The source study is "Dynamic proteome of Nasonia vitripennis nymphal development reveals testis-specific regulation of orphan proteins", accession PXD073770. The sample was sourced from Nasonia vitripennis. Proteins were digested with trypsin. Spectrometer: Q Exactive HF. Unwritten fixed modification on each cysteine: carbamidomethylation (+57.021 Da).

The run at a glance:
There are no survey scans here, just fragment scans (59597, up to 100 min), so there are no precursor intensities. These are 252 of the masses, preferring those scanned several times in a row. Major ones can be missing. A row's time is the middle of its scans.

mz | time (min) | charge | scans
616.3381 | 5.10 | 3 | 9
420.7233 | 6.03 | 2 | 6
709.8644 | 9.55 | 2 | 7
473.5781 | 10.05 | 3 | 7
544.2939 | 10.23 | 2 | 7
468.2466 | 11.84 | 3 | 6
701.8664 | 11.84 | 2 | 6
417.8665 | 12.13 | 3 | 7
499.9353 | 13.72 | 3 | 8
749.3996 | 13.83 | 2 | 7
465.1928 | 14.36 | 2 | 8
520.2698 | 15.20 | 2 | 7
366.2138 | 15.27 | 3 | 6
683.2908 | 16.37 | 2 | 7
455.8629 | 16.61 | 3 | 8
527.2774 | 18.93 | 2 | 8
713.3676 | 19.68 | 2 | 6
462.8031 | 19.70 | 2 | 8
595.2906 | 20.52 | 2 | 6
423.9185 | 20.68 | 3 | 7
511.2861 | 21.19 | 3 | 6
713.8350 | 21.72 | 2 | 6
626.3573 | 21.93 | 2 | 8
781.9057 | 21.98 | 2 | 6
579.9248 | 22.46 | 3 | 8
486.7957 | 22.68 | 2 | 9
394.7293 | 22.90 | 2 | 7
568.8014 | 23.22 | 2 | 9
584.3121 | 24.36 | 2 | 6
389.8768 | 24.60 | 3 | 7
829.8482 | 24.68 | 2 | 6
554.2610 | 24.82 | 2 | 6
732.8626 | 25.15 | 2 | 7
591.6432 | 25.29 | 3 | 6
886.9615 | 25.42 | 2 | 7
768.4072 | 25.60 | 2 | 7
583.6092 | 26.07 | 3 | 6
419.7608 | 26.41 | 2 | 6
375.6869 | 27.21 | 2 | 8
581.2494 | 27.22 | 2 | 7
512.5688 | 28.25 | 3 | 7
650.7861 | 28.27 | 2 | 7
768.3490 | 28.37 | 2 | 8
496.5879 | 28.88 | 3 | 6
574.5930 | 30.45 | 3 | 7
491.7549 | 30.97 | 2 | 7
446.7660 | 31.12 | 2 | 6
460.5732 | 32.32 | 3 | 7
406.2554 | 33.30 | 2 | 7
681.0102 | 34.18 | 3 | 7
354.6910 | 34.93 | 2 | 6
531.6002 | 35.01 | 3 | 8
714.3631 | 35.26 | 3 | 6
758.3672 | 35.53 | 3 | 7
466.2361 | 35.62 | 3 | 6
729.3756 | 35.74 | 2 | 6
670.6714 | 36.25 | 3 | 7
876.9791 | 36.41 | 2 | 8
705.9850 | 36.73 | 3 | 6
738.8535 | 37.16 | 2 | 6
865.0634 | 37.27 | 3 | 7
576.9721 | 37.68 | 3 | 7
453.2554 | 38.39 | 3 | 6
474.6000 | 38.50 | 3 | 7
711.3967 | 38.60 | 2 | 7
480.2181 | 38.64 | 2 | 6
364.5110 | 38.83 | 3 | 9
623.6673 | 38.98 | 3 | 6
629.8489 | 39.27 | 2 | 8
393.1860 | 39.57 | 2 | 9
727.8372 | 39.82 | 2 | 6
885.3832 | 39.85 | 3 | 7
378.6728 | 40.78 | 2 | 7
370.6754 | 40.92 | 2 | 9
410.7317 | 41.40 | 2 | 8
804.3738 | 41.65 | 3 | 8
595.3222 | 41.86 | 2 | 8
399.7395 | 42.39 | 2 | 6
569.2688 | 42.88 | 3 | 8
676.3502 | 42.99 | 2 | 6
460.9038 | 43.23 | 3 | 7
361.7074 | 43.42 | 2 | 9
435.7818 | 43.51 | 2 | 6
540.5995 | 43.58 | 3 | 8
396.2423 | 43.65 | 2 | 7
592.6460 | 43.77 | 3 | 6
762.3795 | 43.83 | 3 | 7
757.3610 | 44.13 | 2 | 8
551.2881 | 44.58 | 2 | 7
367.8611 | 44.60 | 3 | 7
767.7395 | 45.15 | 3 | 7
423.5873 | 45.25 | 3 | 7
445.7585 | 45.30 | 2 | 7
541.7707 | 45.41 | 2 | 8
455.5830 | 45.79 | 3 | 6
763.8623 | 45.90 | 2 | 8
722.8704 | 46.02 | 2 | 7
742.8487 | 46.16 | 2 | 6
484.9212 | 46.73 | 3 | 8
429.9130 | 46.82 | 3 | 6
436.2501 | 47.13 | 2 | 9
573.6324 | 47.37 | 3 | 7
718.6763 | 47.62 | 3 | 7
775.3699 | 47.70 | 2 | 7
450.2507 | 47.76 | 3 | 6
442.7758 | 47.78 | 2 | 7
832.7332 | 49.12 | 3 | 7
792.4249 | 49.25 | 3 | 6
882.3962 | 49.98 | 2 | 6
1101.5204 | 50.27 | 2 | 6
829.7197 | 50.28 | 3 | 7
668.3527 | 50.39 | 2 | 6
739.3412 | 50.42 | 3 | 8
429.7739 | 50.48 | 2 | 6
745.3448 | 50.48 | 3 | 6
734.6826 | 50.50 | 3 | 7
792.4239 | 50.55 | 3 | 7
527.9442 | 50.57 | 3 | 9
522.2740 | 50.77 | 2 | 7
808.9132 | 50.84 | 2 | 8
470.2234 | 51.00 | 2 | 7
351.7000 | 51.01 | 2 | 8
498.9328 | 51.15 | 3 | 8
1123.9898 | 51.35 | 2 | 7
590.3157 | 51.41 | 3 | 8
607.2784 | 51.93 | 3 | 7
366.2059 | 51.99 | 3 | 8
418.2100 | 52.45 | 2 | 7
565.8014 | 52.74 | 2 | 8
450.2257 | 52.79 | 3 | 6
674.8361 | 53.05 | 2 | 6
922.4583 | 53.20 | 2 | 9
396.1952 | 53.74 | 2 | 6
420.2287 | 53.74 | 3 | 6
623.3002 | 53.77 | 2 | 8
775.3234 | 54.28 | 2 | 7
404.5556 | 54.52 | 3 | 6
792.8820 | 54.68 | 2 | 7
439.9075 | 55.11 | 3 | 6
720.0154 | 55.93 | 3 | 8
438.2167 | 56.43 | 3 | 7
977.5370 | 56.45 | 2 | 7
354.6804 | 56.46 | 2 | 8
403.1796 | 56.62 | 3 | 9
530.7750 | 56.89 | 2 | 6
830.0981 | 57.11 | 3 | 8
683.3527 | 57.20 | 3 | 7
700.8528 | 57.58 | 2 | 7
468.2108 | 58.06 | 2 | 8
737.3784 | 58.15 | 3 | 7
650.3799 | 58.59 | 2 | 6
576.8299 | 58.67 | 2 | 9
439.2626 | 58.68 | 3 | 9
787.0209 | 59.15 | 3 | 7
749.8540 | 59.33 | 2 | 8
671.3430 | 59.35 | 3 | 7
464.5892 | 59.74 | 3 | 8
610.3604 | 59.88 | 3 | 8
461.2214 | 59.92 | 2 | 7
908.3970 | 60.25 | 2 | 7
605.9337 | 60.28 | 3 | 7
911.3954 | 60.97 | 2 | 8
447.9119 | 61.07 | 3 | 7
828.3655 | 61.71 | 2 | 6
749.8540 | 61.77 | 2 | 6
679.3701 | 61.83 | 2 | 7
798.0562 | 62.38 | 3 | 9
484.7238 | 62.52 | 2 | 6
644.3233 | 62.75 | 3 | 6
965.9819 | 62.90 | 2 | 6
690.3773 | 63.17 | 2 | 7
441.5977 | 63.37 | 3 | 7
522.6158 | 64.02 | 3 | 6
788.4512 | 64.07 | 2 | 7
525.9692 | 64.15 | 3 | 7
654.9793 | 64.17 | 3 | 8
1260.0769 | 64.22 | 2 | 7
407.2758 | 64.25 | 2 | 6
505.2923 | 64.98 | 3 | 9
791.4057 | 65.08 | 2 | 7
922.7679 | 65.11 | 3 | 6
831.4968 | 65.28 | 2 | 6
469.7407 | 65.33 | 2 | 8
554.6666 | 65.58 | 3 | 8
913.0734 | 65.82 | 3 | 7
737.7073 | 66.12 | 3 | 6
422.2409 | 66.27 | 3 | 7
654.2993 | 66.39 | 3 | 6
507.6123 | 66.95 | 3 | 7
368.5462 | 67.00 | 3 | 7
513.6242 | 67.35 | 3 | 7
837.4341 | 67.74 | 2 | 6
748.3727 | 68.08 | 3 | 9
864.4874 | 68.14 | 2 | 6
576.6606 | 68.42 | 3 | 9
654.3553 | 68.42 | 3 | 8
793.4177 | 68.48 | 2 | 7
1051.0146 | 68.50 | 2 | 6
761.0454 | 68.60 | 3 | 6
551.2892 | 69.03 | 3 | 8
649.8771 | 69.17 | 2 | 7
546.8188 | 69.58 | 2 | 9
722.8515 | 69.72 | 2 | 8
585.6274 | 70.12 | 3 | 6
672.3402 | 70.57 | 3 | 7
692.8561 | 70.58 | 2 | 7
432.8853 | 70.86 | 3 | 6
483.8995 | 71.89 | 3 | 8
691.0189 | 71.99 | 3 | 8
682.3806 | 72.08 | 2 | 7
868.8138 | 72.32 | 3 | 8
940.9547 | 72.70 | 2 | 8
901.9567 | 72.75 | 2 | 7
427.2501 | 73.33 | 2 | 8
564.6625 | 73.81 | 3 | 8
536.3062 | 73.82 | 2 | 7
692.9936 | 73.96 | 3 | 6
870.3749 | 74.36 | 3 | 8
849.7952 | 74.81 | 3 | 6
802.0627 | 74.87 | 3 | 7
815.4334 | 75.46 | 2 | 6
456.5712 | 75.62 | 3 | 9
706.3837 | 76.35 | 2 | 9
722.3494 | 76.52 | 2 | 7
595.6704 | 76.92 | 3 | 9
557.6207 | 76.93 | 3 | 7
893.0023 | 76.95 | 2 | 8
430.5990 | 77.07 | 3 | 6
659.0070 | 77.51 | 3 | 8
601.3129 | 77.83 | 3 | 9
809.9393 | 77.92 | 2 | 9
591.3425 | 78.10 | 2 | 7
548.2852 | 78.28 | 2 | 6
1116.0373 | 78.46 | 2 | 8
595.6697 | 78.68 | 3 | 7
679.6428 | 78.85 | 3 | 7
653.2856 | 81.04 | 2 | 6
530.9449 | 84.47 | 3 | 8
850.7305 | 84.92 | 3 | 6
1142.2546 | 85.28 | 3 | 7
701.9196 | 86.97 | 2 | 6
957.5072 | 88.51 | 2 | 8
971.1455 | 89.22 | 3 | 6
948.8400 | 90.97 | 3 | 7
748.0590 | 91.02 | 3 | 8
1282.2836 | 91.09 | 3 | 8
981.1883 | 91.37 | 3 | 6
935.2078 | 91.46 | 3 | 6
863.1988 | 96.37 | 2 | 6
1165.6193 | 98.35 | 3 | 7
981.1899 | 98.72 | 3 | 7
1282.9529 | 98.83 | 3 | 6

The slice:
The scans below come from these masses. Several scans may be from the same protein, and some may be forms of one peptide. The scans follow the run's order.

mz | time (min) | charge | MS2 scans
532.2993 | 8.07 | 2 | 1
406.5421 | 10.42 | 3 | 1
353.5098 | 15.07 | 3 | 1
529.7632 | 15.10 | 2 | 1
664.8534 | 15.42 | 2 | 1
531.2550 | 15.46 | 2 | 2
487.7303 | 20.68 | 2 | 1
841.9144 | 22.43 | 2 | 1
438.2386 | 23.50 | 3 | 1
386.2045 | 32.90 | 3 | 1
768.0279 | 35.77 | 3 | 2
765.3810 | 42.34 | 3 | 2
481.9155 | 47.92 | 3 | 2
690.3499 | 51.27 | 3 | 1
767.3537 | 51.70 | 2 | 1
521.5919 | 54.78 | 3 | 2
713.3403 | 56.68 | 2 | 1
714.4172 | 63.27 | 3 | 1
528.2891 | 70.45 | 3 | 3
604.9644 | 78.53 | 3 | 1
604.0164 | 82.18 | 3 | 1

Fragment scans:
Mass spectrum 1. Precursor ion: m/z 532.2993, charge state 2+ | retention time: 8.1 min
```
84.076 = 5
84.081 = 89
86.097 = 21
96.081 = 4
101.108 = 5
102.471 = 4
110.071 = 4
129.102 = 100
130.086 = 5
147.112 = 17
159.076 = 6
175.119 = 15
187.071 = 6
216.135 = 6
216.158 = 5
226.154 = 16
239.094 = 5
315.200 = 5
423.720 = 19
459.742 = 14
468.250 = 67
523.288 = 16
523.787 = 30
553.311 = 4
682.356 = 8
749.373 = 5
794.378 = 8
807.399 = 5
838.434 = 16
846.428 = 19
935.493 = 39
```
Fragment matches: 84.081 [immonium K-NH3] | 101.108 [a1] | 129.102 [y1-H2O] | 130.086 [y1-NH3] | 147.112 [y1] | 226.154 [b2] | 459.742 [y8-NH3^2] | 468.250 [y8^2] | 523.288 [precursor-H2O^2] | 523.787 [precursor-NH3^2] | 553.311 [y4] | 682.356 [y5] | 838.434 [y7] | 935.493 [y8]
Proposed peptide: KPGVESYRK
Probability: 99%
Also possible: none
Protein: Membrane-associated protein Hem (100118019, A0A7M7G360)

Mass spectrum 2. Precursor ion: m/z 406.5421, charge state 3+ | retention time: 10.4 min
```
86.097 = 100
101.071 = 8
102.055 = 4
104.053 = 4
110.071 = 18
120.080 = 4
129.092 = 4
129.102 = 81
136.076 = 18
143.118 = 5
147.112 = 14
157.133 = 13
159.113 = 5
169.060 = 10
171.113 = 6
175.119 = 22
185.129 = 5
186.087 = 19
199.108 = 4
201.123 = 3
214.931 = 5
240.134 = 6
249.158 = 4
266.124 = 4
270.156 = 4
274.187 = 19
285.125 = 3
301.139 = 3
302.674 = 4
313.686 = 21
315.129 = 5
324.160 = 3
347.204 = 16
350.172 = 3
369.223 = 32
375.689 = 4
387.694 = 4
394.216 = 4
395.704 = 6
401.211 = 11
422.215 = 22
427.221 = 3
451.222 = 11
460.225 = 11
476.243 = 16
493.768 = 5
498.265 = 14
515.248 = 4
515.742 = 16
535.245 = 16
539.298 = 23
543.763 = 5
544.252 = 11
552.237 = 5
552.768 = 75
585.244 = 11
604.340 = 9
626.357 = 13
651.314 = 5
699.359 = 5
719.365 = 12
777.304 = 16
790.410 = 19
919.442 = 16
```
Fragment matches: 86.097 [immonium L/I] | 101.071 [immonium Q] | 102.055 [immonium E] | 143.118 [a2] | 171.113 [b2] | 175.119 [y1] | 186.087 [GQ internal] | 302.674 [y5^2] | 315.129 [GQE internal] | 347.204 [y3] | 395.704 [y7^2] | 451.222 [y8-H2O^2] | 460.225 [y8^2] | 476.243 [y4] | 515.248 [y9-H2O^2] | 515.742 [y9-NH3^2] | 543.763 [y10-H2O^2] | 544.252 [y10-NH3^2] | 552.768 [y10^2] | 604.340 [y5] | 719.365 [y6] | 790.410 [y7] | 919.442 [y8]
Proposed peptide: LGQEADKEATR
Probability: 99%
Also possible: none
Protein: Membrane-associated protein Hem (100118019, A0A7M7G360)

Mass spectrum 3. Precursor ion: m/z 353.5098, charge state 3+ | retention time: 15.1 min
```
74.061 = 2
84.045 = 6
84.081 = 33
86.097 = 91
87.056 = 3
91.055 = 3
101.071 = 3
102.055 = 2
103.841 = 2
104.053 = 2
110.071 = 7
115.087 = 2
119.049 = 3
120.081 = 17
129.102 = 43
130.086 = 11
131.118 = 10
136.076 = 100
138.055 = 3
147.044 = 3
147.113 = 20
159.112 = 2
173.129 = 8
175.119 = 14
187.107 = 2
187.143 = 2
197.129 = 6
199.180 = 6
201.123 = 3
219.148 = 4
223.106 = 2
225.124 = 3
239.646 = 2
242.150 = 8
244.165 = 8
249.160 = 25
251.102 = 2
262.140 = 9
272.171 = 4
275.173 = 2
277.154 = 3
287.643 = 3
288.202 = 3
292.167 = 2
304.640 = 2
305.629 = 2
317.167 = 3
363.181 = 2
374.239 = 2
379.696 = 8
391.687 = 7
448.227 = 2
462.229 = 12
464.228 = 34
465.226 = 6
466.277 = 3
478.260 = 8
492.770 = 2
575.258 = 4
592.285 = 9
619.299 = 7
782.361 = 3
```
Fragment matches: 74.061 [y1^2] | 84.081 [immonium K-NH3] | 86.097 [immonium L/I] | 87.056 [immonium N] | 129.102 [y1-H2O] | 130.086 [y1-NH3] | 136.076 [immonium Y] | 147.113 [y1] | 249.160 [a2] | 262.140 [y2] | 277.154 [b2] | 391.687 [y6^2] | 448.227 [y7^2] | 619.299 [y5] | 782.361 [y6]
Proposed peptide: YLYNKDDK
Probability: 99%
Also possible: none
Protein: Spermatogenesis-associated protein 20-like TRX domain-containing protein (A0A7M7IRM1)

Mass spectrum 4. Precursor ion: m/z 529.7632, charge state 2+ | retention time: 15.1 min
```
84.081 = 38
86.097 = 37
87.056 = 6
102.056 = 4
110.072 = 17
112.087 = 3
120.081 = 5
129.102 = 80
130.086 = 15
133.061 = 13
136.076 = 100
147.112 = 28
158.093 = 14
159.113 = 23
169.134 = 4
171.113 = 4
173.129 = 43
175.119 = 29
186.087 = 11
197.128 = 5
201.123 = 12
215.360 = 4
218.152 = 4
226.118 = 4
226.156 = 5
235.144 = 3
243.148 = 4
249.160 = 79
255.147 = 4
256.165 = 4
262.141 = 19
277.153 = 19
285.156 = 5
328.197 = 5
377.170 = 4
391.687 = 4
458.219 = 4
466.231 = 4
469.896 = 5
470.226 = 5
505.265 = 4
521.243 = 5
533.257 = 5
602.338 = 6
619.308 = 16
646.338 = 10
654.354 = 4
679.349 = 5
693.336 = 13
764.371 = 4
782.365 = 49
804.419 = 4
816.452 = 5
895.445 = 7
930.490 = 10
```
Same neutral mass as scan 3, at another charge and at about the same time. Recurring here: that scan's b2, y1, y2, y5, y6 and y6^2.
Fragment matches: 84.081 [immonium K-NH3] | 86.097 [immonium L/I] | 87.056 [immonium N] | 129.102 [y1-H2O] | 130.086 [y1-NH3] | 136.076 [immonium Y] | 147.112 [y1] | 249.160 [a2] | 262.141 [y2] | 277.153 [b2] | 377.170 [y3] | 391.687 [y6^2] | 505.265 [y4] | 521.243 [precursor-NH3^2] | 619.308 [y5] | 764.371 [y6-H2O] | 782.365 [y6] | 895.445 [y7]
Proposed peptide: YLYNKDDK
Probability: 99%
Also possible: none
Protein: Spermatogenesis-associated protein 20-like TRX domain-containing protein (A0A7M7IRM1)

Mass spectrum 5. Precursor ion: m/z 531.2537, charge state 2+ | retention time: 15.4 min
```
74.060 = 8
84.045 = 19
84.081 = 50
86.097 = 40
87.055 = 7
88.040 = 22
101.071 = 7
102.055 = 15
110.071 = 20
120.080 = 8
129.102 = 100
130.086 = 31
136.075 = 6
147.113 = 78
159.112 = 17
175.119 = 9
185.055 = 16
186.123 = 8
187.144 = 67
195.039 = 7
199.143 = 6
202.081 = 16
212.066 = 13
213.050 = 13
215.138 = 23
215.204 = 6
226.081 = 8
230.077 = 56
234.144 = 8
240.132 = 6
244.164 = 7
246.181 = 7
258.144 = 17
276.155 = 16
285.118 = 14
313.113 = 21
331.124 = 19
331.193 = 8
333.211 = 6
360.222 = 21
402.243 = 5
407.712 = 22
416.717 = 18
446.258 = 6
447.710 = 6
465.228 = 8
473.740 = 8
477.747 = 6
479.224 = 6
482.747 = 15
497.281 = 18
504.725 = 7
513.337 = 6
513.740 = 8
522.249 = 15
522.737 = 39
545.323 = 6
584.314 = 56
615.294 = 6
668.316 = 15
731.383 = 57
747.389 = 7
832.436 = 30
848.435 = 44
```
Fragment matches: 74.060 [immonium T] | 84.081 [immonium K-NH3] | 87.055 [immonium N] | 88.040 [a1] | 110.071 [immonium H] | 120.080 [immonium F] | 129.102 [y1-H2O] | 130.086 [y1-NH3] | 147.113 [y1] | 202.081 [a2] | 212.066 [b2-H2O] | 213.050 [b2-NH3] | 230.077 [b2] | 246.181 [y2] | 313.113 [b3-H2O] | 331.124 [b3] | 360.222 [y3] | 407.712 [y7-H2O^2] | 416.717 [y7^2] | 465.228 [y8-NH3^2] | 473.740 [y8^2] | 497.281 [y4] | 522.249 [precursor-H2O^2] | 522.737 [precursor-NH3^2] | 584.314 [y5] | 731.383 [y6] | 832.436 [y7]
Proposed peptide: DNTFSHNVK
Probability: 99%
Also possible: none
Protein: Probable enoyl-CoA hydratase, mitochondrial (A0A7M7PYG9)

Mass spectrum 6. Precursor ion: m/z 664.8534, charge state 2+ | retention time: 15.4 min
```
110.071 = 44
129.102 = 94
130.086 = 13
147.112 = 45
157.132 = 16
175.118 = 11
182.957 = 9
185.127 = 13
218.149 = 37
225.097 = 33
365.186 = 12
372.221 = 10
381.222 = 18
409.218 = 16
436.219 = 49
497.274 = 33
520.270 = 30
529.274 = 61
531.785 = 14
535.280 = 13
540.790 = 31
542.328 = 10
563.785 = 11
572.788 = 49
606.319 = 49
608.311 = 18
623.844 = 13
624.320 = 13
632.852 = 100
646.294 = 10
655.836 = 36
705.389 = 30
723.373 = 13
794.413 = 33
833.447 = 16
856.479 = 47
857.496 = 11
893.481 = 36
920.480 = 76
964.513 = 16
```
Fragment matches: 110.071 [immonium H] | 129.102 [y1-H2O] | 130.086 [y1-NH3] | 147.112 [y1] | 157.132 [a2] | 185.127 [b2] | 218.149 [y2] | 225.097 [SH internal] | 365.186 [y3] | 372.221 [y4-CH4SO] | 381.222 [a4] | 409.218 [b4] | 436.219 [y4] | 497.274 [y10-CH4SO^2] | 520.270 [y10-H2O^2] | 529.274 [y10^2] | 535.280 [y5] | 540.790 [y11-CH4SO^2] | 542.328 [y6-CH4SO] | 563.785 [y11-H2O^2] | 572.788 [y11^2] | 606.319 [y6] | 608.311 [y12^2] | 632.852 [precursor-CH4SO^2] | 655.836 [precursor-H2O^2] | 705.389 [y7] | 723.373 [b7] | 794.413 [b8] | 833.447 [y8] | 856.479 [y9-CH4SO] | 893.481 [b9] | 920.480 [y9] | 964.513 [b10]
Proposed peptide: IASHSQVAVAM(ox)AK
Probability: 99%
Also possible: none
Protein: Probable enoyl-CoA hydratase, mitochondrial (A0A7M7PYG9)

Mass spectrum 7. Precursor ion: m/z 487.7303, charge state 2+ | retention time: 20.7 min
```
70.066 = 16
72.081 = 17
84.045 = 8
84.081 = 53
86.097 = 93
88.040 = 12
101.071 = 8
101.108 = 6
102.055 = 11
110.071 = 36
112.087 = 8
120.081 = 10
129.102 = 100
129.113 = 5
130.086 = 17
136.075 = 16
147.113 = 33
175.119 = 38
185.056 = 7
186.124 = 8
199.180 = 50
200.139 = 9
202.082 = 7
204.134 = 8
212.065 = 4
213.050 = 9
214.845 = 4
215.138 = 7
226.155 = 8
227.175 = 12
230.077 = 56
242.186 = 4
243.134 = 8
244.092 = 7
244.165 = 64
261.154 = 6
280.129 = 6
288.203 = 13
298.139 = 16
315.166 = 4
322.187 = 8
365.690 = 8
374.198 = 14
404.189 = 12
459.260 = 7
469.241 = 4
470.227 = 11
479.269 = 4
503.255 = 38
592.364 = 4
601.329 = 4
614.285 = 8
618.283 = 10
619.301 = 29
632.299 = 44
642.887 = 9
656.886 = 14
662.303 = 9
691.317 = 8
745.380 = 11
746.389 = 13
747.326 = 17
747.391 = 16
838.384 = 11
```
Fragment matches: 72.081 [immonium V] | 84.045 [immonium E-H2O] | 86.097 [immonium L/I] | 88.040 [a1] | 102.055 [immonium E] | 112.087 [immonium R-NH3] | 129.113 [immonium R] | 175.119 [y1] | 202.082 [a2] | 212.065 [b2-H2O] | 213.050 [b2-NH3] | 230.077 [b2] | 315.166 [a3] | 404.189 [y3] | 503.255 [y4] | 614.285 [y5-H2O] | 632.299 [y5] | 745.380 [y6]
Proposed peptide: DNIEVNDR
Probability: 99%
Also possible: none
Protein: RNA-splicing ligase RtcB homolog (100123449, A0A7M7G7U7)

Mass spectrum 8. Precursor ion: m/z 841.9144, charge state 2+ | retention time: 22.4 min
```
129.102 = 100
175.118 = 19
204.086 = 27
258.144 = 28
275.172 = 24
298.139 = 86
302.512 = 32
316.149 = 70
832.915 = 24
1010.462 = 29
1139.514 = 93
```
Fragment matches: 129.102 [y1-H2O] | 258.144 [y2-NH3] | 275.172 [y2] | 298.139 [b3-H2O] | 316.149 [b3] | 832.915 [precursor-NH3^2] | 1010.462 [y8] | 1139.514 [y9]
Proposed peptide: VSEVKECYNQAVQK isolated at M+1
Probability: 90%
Also possible: none
Protein: Membrane-associated protein Hem (100118019, A0A7M7G360)

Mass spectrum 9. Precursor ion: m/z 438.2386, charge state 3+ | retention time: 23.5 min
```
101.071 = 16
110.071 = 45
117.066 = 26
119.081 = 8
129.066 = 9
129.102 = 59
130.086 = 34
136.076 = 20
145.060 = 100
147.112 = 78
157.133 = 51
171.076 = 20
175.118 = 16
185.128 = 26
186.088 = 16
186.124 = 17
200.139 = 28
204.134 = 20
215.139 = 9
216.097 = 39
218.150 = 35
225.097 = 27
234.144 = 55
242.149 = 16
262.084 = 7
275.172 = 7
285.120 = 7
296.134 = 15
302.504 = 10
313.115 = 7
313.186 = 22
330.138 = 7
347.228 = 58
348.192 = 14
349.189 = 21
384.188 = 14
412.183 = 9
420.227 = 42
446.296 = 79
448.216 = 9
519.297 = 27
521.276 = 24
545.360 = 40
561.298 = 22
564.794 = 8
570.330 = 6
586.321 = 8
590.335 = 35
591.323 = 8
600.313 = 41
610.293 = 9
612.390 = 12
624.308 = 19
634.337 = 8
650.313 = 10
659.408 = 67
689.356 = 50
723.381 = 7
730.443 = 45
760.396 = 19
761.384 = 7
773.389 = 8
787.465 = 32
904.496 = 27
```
Compared with scan 6, the neutral mass is about 16.00 Da lighter. The peaks in common include scan 6's b2, b7, y1 and y2. Moved by the same mass, divided by the ion's charge: scan 6's y3 to 349.189, y4 to 420.227, y6 to 590.335, y9 to 904.496, y10^2 to 521.276.
Fragment matches: 101.071 [immonium Q] | 110.071 [immonium H] | 129.102 [y1-H2O] | 130.086 [y1-NH3] | 147.112 [y1] | 157.133 [a2] | 185.128 [b2] | 200.139 [y2-H2O] | 218.150 [y2] | 296.134 [ASH internal] | 349.189 [y3] | 420.227 [y4] | 519.297 [y5] | 521.276 [y10^2] | 564.794 [y11^2] | 590.335 [y6] | 600.313 [y12^2] | 624.308 [b6] | 723.381 [b7] | 904.496 [y9]
Proposed peptide: IASHSQVAVAMAK
Probability: 99%
Also possible: none
Protein: Probable enoyl-CoA hydratase, mitochondrial (A0A7M7PYG9)
Probable second peptide in the scan: LAGALESGR (2+, m/z 437.24): 175.118 [y1] | 242.149 [b3] | 313.186 [b4] | 448.216 [y4] | 561.298 [y5] | 689.356 [y7] | 760.396 [y8]

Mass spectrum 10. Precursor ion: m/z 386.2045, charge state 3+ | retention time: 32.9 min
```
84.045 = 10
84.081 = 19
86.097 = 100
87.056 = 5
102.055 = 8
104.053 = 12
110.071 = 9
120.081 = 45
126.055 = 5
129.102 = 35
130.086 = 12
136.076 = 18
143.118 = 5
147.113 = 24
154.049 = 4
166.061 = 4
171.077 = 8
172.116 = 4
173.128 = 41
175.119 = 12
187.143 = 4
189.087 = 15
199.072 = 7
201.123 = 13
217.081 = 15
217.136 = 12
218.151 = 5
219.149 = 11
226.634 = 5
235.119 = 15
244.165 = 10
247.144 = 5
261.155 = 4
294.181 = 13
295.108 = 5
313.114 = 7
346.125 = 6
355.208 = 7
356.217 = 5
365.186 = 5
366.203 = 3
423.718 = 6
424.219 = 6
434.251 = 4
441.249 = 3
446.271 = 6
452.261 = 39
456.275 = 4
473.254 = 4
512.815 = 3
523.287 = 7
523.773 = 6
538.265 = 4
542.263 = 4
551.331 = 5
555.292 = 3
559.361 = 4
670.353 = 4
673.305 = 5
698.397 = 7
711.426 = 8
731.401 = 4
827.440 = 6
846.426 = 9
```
Fragment matches: 84.045 [immonium E-H2O] | 84.081 [immonium K-NH3] | 86.097 [immonium L/I] | 102.055 [immonium E] | 110.071 [immonium H] | 120.081 [immonium F] | 129.102 [y1-H2O] | 130.086 [y1-NH3] | 147.113 [y1] | 173.128 [a2] | 189.087 [SE-CO internal] | 199.072 [SE-H2O internal] | 201.123 [b2] | 217.081 [SE internal] | 218.151 [y2] | 226.634 [y4^2] | 235.119 [PH internal] | 346.125 [SEE internal] | 355.208 [y3] | 434.251 [y4-H2O] | 452.261 [y4] | 551.331 [y5] | 698.397 [y6] | 827.440 [y7]
Proposed peptide: LSEEFVPHAK
Probability: 99%
Also possible: none
Protein: Membrane-associated protein Hem (100118019, A0A7M7G360)
Probable second peptide in the scan: VFVYGGK (2+, m/z 385.22): 247.144 [b2] | 261.155 [y3] | 424.219 [y4] | 523.287 [y5] | 670.353 [y6]

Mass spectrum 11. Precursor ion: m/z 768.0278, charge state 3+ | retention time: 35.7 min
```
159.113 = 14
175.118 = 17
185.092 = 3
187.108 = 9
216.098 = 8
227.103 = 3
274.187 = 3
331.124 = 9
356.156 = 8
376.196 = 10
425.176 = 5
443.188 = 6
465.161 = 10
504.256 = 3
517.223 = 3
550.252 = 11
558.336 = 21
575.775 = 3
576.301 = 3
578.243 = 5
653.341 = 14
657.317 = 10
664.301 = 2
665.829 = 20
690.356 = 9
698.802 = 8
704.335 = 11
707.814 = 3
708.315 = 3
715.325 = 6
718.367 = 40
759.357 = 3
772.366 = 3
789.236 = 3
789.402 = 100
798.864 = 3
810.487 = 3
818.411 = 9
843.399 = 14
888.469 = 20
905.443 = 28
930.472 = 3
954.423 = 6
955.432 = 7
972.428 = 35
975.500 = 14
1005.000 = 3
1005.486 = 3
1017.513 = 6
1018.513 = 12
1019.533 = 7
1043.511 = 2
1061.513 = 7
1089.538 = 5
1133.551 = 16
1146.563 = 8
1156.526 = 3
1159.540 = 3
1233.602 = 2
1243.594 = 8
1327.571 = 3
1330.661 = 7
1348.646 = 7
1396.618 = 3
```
Fragment matches: 159.113 [SV-CO internal] | 175.118 [y1] | 185.092 [PS internal] | 187.108 [SV internal] | 227.103 [EP internal] | 274.187 [y2] | 356.156 [PSGN internal] | 443.188 [PSGNS internal] | 558.336 [y5] | 657.317 [y13-NH3^2] | 664.301 [b13^2] | 665.829 [y13^2] | 698.802 [b14-H2O^2] | 707.814 [b14^2] | 708.315 [b14^2+i] | 715.325 [b6] | 718.367 [y6] | 772.366 [y7-NH3] | 789.402 [y7] | 843.399 [b8] | 888.469 [y8] | 954.423 [b9-H2O] | 972.428 [b9] | 975.500 [y9] | 1089.538 [y10] | 1146.563 [y11] | 1156.526 [b11] | 1233.602 [y12] | 1327.571 [b13] | 1330.661 [y13] | 1396.618 [b14-H2O]
Proposed peptide: LKDDQDGAEPSGNSVACGNLVR
Probability: 99%
Also possible: none
Protein: Spermatogenesis-associated protein 20-like TRX domain-containing protein (A0A7M7IRM1)

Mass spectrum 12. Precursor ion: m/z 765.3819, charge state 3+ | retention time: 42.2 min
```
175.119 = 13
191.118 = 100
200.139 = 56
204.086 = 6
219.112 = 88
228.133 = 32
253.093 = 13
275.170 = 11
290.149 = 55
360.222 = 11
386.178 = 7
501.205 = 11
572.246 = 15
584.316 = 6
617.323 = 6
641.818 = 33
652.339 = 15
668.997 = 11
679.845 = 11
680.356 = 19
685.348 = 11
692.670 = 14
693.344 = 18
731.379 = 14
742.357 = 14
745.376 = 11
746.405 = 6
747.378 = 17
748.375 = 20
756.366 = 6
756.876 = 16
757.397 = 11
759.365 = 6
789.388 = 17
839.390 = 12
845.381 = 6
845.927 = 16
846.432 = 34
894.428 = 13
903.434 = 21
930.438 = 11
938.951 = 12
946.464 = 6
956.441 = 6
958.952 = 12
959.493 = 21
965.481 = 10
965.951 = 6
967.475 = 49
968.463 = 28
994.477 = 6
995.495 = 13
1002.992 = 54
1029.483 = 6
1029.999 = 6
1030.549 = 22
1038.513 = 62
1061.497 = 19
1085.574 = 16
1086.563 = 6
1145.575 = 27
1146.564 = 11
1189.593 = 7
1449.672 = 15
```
Compared with scan 5, the neutral mass is about 1232.63 Da heavier. Recurring here: that scan's y3, y5 and y6.
Fragment matches: 191.118 [a2] | 219.112 [b2] | 290.149 [b3] | 360.222 [y3] | 584.316 [y5] | 617.323 [b12^2] | 668.997 [y18^3] | 692.670 [y19^3] | 731.379 [y6] | 759.365 [precursor-H2O^3] | 789.388 [y13^2] | 845.927 [y14^2] | 894.428 [y15-H2O^2] | 903.434 [y15^2] | 930.438 [y16-NH3^2] | 938.951 [y16^2] | 946.464 [y8] | 958.952 [b18-H2O^2] | 967.475 [y17^2] | 994.477 [y18-NH3^2] | 1002.992 [y18^2] | 1029.999 [y19-NH3^2] | 1038.513 [y19^2] | 1061.497 [y9] | 1189.593 [y10] | 1449.672 [y12]
Proposed peptide: AFAAGADIKEMKDNTFSHNVK
Probability: 99%
Also possible: none
Protein: Probable enoyl-CoA hydratase, mitochondrial (A0A7M7PYG9)

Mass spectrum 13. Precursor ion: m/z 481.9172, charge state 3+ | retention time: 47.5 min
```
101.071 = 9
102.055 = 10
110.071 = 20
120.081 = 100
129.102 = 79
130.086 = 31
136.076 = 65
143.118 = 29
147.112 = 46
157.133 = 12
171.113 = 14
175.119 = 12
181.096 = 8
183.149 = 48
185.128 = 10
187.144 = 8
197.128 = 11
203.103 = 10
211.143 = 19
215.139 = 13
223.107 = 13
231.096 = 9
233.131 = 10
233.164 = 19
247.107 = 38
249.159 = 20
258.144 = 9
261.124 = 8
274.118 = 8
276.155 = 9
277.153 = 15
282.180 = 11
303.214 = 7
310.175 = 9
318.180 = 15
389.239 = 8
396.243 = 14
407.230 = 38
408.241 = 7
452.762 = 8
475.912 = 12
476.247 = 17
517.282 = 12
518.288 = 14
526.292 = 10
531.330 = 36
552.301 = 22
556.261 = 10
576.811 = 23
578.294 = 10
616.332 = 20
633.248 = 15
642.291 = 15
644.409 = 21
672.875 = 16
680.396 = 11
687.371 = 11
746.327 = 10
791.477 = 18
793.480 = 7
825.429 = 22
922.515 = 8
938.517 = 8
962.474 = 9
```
Fragment matches: 101.071 [a1] | 102.055 [immonium E] | 129.102 [y1-H2O] | 130.086 [y1-NH3] | 136.076 [immonium Y] | 147.112 [y1] | 258.144 [y2-H2O] | 274.118 [b2-H2O] | 276.155 [y2] | 389.239 [y3] | 452.762 [y7-H2O^2] | 475.912 [precursor-H2O^3] | 476.247 [precursor-H2O^3+i] | 517.282 [y8-H2O^2] | 552.301 [y4] | 576.811 [y9^2] | 633.248 [b5-H2O] | 680.396 [y5] | 746.327 [b6-H2O] | 793.480 [y6] | 922.515 [y7]
Proposed peptide: QYTEELKYLEK
Probability: 99%
Also possible: none
Protein: RNA-splicing ligase RtcB homolog (100123449, A0A7M7G7U7)

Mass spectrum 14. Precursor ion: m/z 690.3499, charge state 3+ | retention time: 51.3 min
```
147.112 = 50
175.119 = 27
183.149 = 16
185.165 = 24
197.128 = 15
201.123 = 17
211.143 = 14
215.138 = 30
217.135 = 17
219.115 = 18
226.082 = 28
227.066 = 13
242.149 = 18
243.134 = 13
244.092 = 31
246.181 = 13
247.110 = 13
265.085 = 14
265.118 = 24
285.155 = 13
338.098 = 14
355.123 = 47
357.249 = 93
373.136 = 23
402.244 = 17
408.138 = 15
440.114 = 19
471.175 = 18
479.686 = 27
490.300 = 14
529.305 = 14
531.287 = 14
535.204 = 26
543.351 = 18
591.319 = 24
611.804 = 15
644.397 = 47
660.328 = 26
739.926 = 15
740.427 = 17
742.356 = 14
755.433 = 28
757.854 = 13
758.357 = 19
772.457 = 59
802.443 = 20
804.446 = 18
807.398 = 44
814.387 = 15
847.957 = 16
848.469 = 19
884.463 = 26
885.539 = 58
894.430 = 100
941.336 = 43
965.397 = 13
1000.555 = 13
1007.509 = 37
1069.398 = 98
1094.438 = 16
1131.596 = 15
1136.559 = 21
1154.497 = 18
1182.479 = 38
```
Fragment matches: 147.112 [y1] | 357.249 [y3] | 471.175 [b8^2] | 535.204 [b9^2] | 543.351 [y5] | 644.397 [y6] | 755.433 [y7-NH3] | 772.457 [y7] | 885.539 [y8] | 941.336 [b8] | 1069.398 [b9] | 1182.479 [b10]
Proposed peptide: SCYRGDSDQILQTSVPIK isolated at M+2
Probability: 90%
Also possible: none
Protein: Spermatogenesis-associated protein 20-like TRX domain-containing protein (A0A7M7IRM1)

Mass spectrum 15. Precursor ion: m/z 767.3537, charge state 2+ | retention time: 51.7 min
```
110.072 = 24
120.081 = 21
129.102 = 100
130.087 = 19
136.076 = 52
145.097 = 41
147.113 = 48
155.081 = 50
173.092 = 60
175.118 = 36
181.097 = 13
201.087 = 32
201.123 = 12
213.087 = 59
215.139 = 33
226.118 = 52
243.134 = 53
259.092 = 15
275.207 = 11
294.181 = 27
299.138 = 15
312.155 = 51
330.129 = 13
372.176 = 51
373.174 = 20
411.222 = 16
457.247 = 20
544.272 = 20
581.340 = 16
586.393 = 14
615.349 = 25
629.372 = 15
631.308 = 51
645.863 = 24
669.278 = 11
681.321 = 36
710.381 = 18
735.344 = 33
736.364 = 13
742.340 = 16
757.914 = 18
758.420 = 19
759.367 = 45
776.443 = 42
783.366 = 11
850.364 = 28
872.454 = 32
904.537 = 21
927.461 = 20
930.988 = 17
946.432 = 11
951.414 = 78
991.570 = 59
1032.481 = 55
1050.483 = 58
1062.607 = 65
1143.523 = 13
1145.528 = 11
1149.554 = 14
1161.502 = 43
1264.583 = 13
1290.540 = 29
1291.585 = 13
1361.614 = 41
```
Fragment matches: 120.081 [immonium F] | 129.102 [y1-H2O] | 130.087 [y1-NH3] | 136.076 [immonium Y] | 145.097 [a2] | 147.113 [y1] | 155.081 [b2-H2O] | 173.092 [b2] | 226.118 [b3-H2O] | 294.181 [y2] | 330.129 [AEE internal] | 373.174 [b4] | 457.247 [y3] | 544.272 [y4] | 631.308 [y5] | 742.340 [y6-NH3] | 759.367 [y6] | 872.454 [y7] | 1032.481 [y8] | 1143.523 [y9-H2O] | 1361.614 [y11]
Proposed peptide: ATAEECLQSSYFK
Probability: 90%
Also possible: none
Protein: Cyclin-dependent kinase 10 (100113820, A0A7M6UV16)
Probable second peptide in the scan: LEEVASKFNLQVR (2+, m/z 766.93): 175.118 [y1] | 243.134 [b2] | 372.176 [b3] | 629.372 [y5] | 776.443 [y6] | 904.537 [y7] | 991.570 [y8] | 1062.607 [y9]

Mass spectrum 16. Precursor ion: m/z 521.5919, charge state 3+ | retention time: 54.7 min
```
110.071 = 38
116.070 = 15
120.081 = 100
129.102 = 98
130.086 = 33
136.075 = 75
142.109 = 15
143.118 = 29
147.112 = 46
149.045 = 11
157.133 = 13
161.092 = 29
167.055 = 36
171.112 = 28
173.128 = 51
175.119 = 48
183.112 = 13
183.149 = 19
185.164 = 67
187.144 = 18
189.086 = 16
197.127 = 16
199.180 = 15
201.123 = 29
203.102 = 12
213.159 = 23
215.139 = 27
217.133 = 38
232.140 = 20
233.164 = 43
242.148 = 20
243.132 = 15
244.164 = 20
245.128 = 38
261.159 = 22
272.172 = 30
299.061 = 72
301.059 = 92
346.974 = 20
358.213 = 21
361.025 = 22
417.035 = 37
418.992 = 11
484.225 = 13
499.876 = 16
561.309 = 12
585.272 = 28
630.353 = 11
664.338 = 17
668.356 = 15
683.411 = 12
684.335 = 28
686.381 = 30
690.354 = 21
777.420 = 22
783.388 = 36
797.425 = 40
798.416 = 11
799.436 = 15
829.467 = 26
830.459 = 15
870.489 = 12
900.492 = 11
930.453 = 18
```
Fragment matches: 110.071 [immonium H] | 120.081 [immonium F] | 129.102 [y1-H2O] | 130.086 [y1-NH3] | 147.112 [y1] | 161.092 [a2] | 189.086 [b2] | 201.123 [y2-NH3] | 630.353 [y7]
Proposed peptide: TSFLEHW(diox)NGVAAAK
Probability: 35%
Also possible: none
Protein: Probable enoyl-CoA hydratase, mitochondrial (A0A7M7PYG9), if the peptide is right

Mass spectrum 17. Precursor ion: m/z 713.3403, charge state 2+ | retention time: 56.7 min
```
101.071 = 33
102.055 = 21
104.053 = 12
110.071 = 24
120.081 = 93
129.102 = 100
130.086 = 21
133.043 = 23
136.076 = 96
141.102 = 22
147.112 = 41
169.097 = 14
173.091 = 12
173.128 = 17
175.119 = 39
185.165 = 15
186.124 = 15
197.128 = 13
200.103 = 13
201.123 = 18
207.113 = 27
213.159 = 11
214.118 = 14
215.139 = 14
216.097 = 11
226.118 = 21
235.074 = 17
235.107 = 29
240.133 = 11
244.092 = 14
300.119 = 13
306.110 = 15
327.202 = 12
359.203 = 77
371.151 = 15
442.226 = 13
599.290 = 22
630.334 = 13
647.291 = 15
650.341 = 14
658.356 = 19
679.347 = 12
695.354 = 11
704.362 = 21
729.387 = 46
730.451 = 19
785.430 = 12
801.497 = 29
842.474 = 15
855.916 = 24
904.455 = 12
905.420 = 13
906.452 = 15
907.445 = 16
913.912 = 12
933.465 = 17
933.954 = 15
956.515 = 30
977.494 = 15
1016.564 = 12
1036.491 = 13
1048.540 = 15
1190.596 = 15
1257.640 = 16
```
Fragment matches: 104.053 [immonium M] | 120.081 [immonium F] | 175.119 [y1] | 235.074 [b2] | 306.110 [b3] | 906.452 [y7] | 977.494 [y8] | 1048.540 [y9] | 1190.596 [y11]
Proposed peptide: SM(ox)AAAANFAWVNR isolated at M+1
Probability: 55%
Also possible: none
Protein: RNA-splicing ligase RtcB homolog (100123449, A0A7M7G7U7), if the peptide is right

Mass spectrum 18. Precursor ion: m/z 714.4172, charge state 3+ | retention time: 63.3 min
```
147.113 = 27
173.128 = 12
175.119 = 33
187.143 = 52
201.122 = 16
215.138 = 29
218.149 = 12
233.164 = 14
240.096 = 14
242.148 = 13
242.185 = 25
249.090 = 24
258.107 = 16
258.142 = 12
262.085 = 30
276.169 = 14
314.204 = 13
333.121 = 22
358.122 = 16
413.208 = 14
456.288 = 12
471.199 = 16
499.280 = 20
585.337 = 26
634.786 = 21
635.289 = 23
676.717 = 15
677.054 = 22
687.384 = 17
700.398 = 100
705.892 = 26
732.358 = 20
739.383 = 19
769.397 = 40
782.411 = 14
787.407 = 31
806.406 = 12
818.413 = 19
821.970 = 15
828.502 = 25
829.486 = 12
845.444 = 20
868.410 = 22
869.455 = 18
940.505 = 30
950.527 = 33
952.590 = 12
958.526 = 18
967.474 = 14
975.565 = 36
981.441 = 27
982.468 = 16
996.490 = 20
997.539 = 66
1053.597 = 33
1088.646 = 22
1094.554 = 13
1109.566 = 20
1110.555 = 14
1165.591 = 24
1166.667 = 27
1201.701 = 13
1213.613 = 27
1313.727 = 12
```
Fragment matches: 147.113 [y1] | 242.185 [b2] | 258.142 [y2-NH3] | 499.280 [b4] | 585.337 [y5-H2O] | 676.717 [y17^3] | 677.054 [y17^3+i] | 700.398 [y6] | 821.970 [y14^2] | 828.502 [y7] | 869.455 [b7] | 940.505 [b8] | 950.527 [y16^2] | 958.526 [y8-NH3] | 975.565 [y8] | 1053.597 [b9] | 1088.646 [y9] | 1166.667 [b10] | 1313.727 [b11]
Proposed peptide: LKEQQELALLFKPVQTQK
Probability: 99%
Also possible: none
Protein: C3H1-type domain-containing protein (100114401, A0A7M7G8D9)

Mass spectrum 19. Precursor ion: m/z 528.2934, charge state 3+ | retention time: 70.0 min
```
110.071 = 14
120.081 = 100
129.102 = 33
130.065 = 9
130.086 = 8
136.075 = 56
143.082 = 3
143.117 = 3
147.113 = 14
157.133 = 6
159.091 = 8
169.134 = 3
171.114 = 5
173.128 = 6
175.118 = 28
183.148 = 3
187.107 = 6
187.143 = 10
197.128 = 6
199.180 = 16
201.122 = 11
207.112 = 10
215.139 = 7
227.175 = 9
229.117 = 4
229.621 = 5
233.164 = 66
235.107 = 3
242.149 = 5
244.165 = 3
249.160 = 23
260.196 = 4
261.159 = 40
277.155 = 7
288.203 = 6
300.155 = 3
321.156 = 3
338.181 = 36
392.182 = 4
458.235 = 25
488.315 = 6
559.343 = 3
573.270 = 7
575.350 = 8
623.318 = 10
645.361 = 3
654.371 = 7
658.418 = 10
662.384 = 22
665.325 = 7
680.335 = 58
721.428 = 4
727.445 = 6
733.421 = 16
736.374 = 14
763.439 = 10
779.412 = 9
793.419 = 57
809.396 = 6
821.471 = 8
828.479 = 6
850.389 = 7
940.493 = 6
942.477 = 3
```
Fragment matches: 120.081 [immonium F] | 175.118 [y1] | 288.203 [y2] | 488.315 [y4] | 575.350 [y5] | 645.361 [y6-NH3] | 662.384 [y6] | 665.325 [b5] | 733.421 [y7] | 736.374 [b6]
Proposed peptide: M(ox)KEFLALASSSLLR isolated at M+1
Probability: 99%
Also possible: none
Protein: Membrane-associated protein Hem (100118019, A0A7M7G360)

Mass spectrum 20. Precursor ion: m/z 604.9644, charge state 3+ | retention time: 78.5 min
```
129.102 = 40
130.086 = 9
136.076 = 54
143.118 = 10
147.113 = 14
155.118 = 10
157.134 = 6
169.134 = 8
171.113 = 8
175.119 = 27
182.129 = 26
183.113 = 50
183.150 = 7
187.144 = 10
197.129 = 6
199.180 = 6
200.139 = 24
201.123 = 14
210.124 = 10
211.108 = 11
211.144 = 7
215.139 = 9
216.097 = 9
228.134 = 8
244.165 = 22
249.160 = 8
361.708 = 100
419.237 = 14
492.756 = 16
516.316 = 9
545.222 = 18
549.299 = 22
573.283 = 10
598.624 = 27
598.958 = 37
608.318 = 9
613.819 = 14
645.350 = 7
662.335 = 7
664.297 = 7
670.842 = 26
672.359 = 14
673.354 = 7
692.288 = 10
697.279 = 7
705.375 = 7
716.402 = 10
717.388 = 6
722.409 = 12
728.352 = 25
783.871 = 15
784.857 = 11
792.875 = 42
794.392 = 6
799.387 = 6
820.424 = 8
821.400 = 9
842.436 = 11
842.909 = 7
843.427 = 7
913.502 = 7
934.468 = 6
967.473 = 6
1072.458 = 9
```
Fragment matches: 175.119 [y1] | 200.139 [a2] | 210.124 [y3^2] | 211.108 [b2-NH3] | 228.134 [b2] | 361.708 [y5^2] | 419.237 [y3] | 492.756 [y7^2] | 549.299 [y8^2] | 598.624 [precursor-H2O^3] | 598.958 [precursor-NH3^3] | 613.819 [y9^2] | 670.842 [y10^2] | 697.279 [b6-H2O] | 722.409 [y5] | 728.352 [y11^2] | 783.871 [y12-H2O^2] | 792.875 [y12^2] | 967.473 [y7-NH3] | 1072.458 [b9-H2O]
Proposed peptide: QVEDNELFDFRPFR isolated at M+1
Probability: 99%
Also possible: none
Protein: Membrane-associated protein Hem (100118019, A0A7M7G360)

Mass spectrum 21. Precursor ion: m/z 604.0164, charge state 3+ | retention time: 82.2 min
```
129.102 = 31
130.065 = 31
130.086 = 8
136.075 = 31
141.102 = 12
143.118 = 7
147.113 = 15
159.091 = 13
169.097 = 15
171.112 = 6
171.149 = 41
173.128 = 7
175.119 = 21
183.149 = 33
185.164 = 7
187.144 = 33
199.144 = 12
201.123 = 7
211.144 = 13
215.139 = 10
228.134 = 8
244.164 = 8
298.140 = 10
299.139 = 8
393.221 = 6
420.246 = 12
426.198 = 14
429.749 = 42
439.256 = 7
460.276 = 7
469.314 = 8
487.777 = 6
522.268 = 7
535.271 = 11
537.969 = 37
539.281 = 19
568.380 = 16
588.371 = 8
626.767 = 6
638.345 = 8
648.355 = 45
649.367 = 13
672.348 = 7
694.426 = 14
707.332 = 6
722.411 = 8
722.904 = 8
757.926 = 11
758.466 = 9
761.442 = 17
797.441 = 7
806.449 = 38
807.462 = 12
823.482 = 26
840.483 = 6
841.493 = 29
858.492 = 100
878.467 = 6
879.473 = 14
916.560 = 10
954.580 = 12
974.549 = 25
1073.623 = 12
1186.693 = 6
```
Fragment matches: 129.102 [y1-H2O] | 130.086 [y1-NH3] | 147.113 [y1] | 171.149 [a2] | 199.144 [b2] | 298.140 [PAE internal] | 426.198 [PAEQ internal] | 460.276 [y4] | 487.777 [y9^2] | 537.969 [y15^3] | 539.281 [PAEQL internal] | 588.371 [y5] | 638.345 [PAEQLV internal] | 649.367 [y12-NH3^2] | 722.411 [y13^2] | 757.926 [y14^2] | 758.466 [y7] | 797.441 [y15-H2O^2] | 806.449 [y15^2] | 974.549 [y9] | 1073.623 [y10] | 1186.693 [y11]
Proposed peptide: VVPAEQLVSEAVKLAEK
Probability: 99%
Also possible: none
Protein: Probable enoyl-CoA hydratase, mitochondrial (A0A7M7PYG9)

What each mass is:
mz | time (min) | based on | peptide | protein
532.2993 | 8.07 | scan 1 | KPGVESYRK | Membrane-associated protein Hem (A0A7M7G360)
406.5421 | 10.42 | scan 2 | LGQEADKEATR | Membrane-associated protein Hem (A0A7M7G360)
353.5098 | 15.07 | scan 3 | YLYNKDDK | Spermatogenesis-associated protein 20-like TRX domain-containing protein (A0A7M7IRM1)
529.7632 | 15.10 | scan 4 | YLYNKDDK | Spermatogenesis-associated protein 20-like TRX domain-containing protein (A0A7M7IRM1)
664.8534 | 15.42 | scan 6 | IASHSQVAVAM(ox)AK | Probable enoyl-CoA hydratase, mitochondrial (A0A7M7PYG9)
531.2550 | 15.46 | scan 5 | DNTFSHNVK | Probable enoyl-CoA hydratase, mitochondrial (A0A7M7PYG9)
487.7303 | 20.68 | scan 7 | DNIEVNDR | RNA-splicing ligase RtcB homolog (A0A7M7G7U7)
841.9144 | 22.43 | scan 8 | VSEVKECYNQAVQK isolated at M+1 | Membrane-associated protein Hem (A0A7M7G360)
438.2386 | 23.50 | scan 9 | IASHSQVAVAMAK | Probable enoyl-CoA hydratase, mitochondrial (A0A7M7PYG9)
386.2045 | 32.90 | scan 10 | LSEEFVPHAK | Membrane-associated protein Hem (A0A7M7G360)
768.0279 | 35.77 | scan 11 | LKDDQDGAEPSGNSVACGNLVR | Spermatogenesis-associated protein 20-like TRX domain-containing protein (A0A7M7IRM1)
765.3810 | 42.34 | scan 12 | AFAAGADIKEMKDNTFSHNVK | Probable enoyl-CoA hydratase, mitochondrial (A0A7M7PYG9)
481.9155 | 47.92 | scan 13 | QYTEELKYLEK | RNA-splicing ligase RtcB homolog (A0A7M7G7U7)
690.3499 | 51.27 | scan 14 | SCYRGDSDQILQTSVPIK isolated at M+2 | Spermatogenesis-associated protein 20-like TRX domain-containing protein (A0A7M7IRM1)
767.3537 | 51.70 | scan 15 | ATAEECLQSSYFK | Cyclin-dependent kinase 10 (A0A7M6UV16)
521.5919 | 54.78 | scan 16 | TSFLEHW(diox)NGVAAAK (only a guess) | Probable enoyl-CoA hydratase, mitochondrial (A0A7M7PYG9), if the peptide is right
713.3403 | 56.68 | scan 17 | SM(ox)AAAANFAWVNR isolated at M+1 (uncertain) | RNA-splicing ligase RtcB homolog (A0A7M7G7U7), if the peptide is right
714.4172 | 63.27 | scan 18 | LKEQQELALLFKPVQTQK | C3H1-type domain-containing protein (A0A7M7G8D9)
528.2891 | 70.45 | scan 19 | M(ox)KEFLALASSSLLR isolated at M+1 | Membrane-associated protein Hem (A0A7M7G360)
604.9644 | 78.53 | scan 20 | QVEDNELFDFRPFR isolated at M+1 | Membrane-associated protein Hem (A0A7M7G360)
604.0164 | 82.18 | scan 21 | VVPAEQLVSEAVKLAEK | Probable enoyl-CoA hydratase, mitochondrial (A0A7M7PYG9)

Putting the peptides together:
- Scans 1, 2, 8, 10, 19 and 20: 6 peptides of Membrane-associated protein Hem (100118019, A0A7M7G360). These scans cover residues 187-196, 315-328, 474-487, 658-666 and 1051-1075 of its 1123 residues.
- Scans 3, 4, 11 and 14: 3 peptides of Spermatogenesis-associated protein 20-like TRX domain-containing protein (A0A7M7IRM1). These scans cover residues 547-554, 559-576 and 638-659 of its 798 residues.
- Scans 5, 6, 9, 12 and 21: 4 peptides of Probable enoyl-CoA hydratase, mitochondrial (A0A7M7PYG9). These scans cover residues 96-116 and 215-244 of its 293 residues. Scan 16 may belong here too.
- Scans 7 and 13: 2 peptides of RNA-splicing ligase RtcB homolog (100123449, A0A7M7G7U7). These scans cover residues 5-15 and 285-292 of its 506 residues. Scan 17 may belong here too.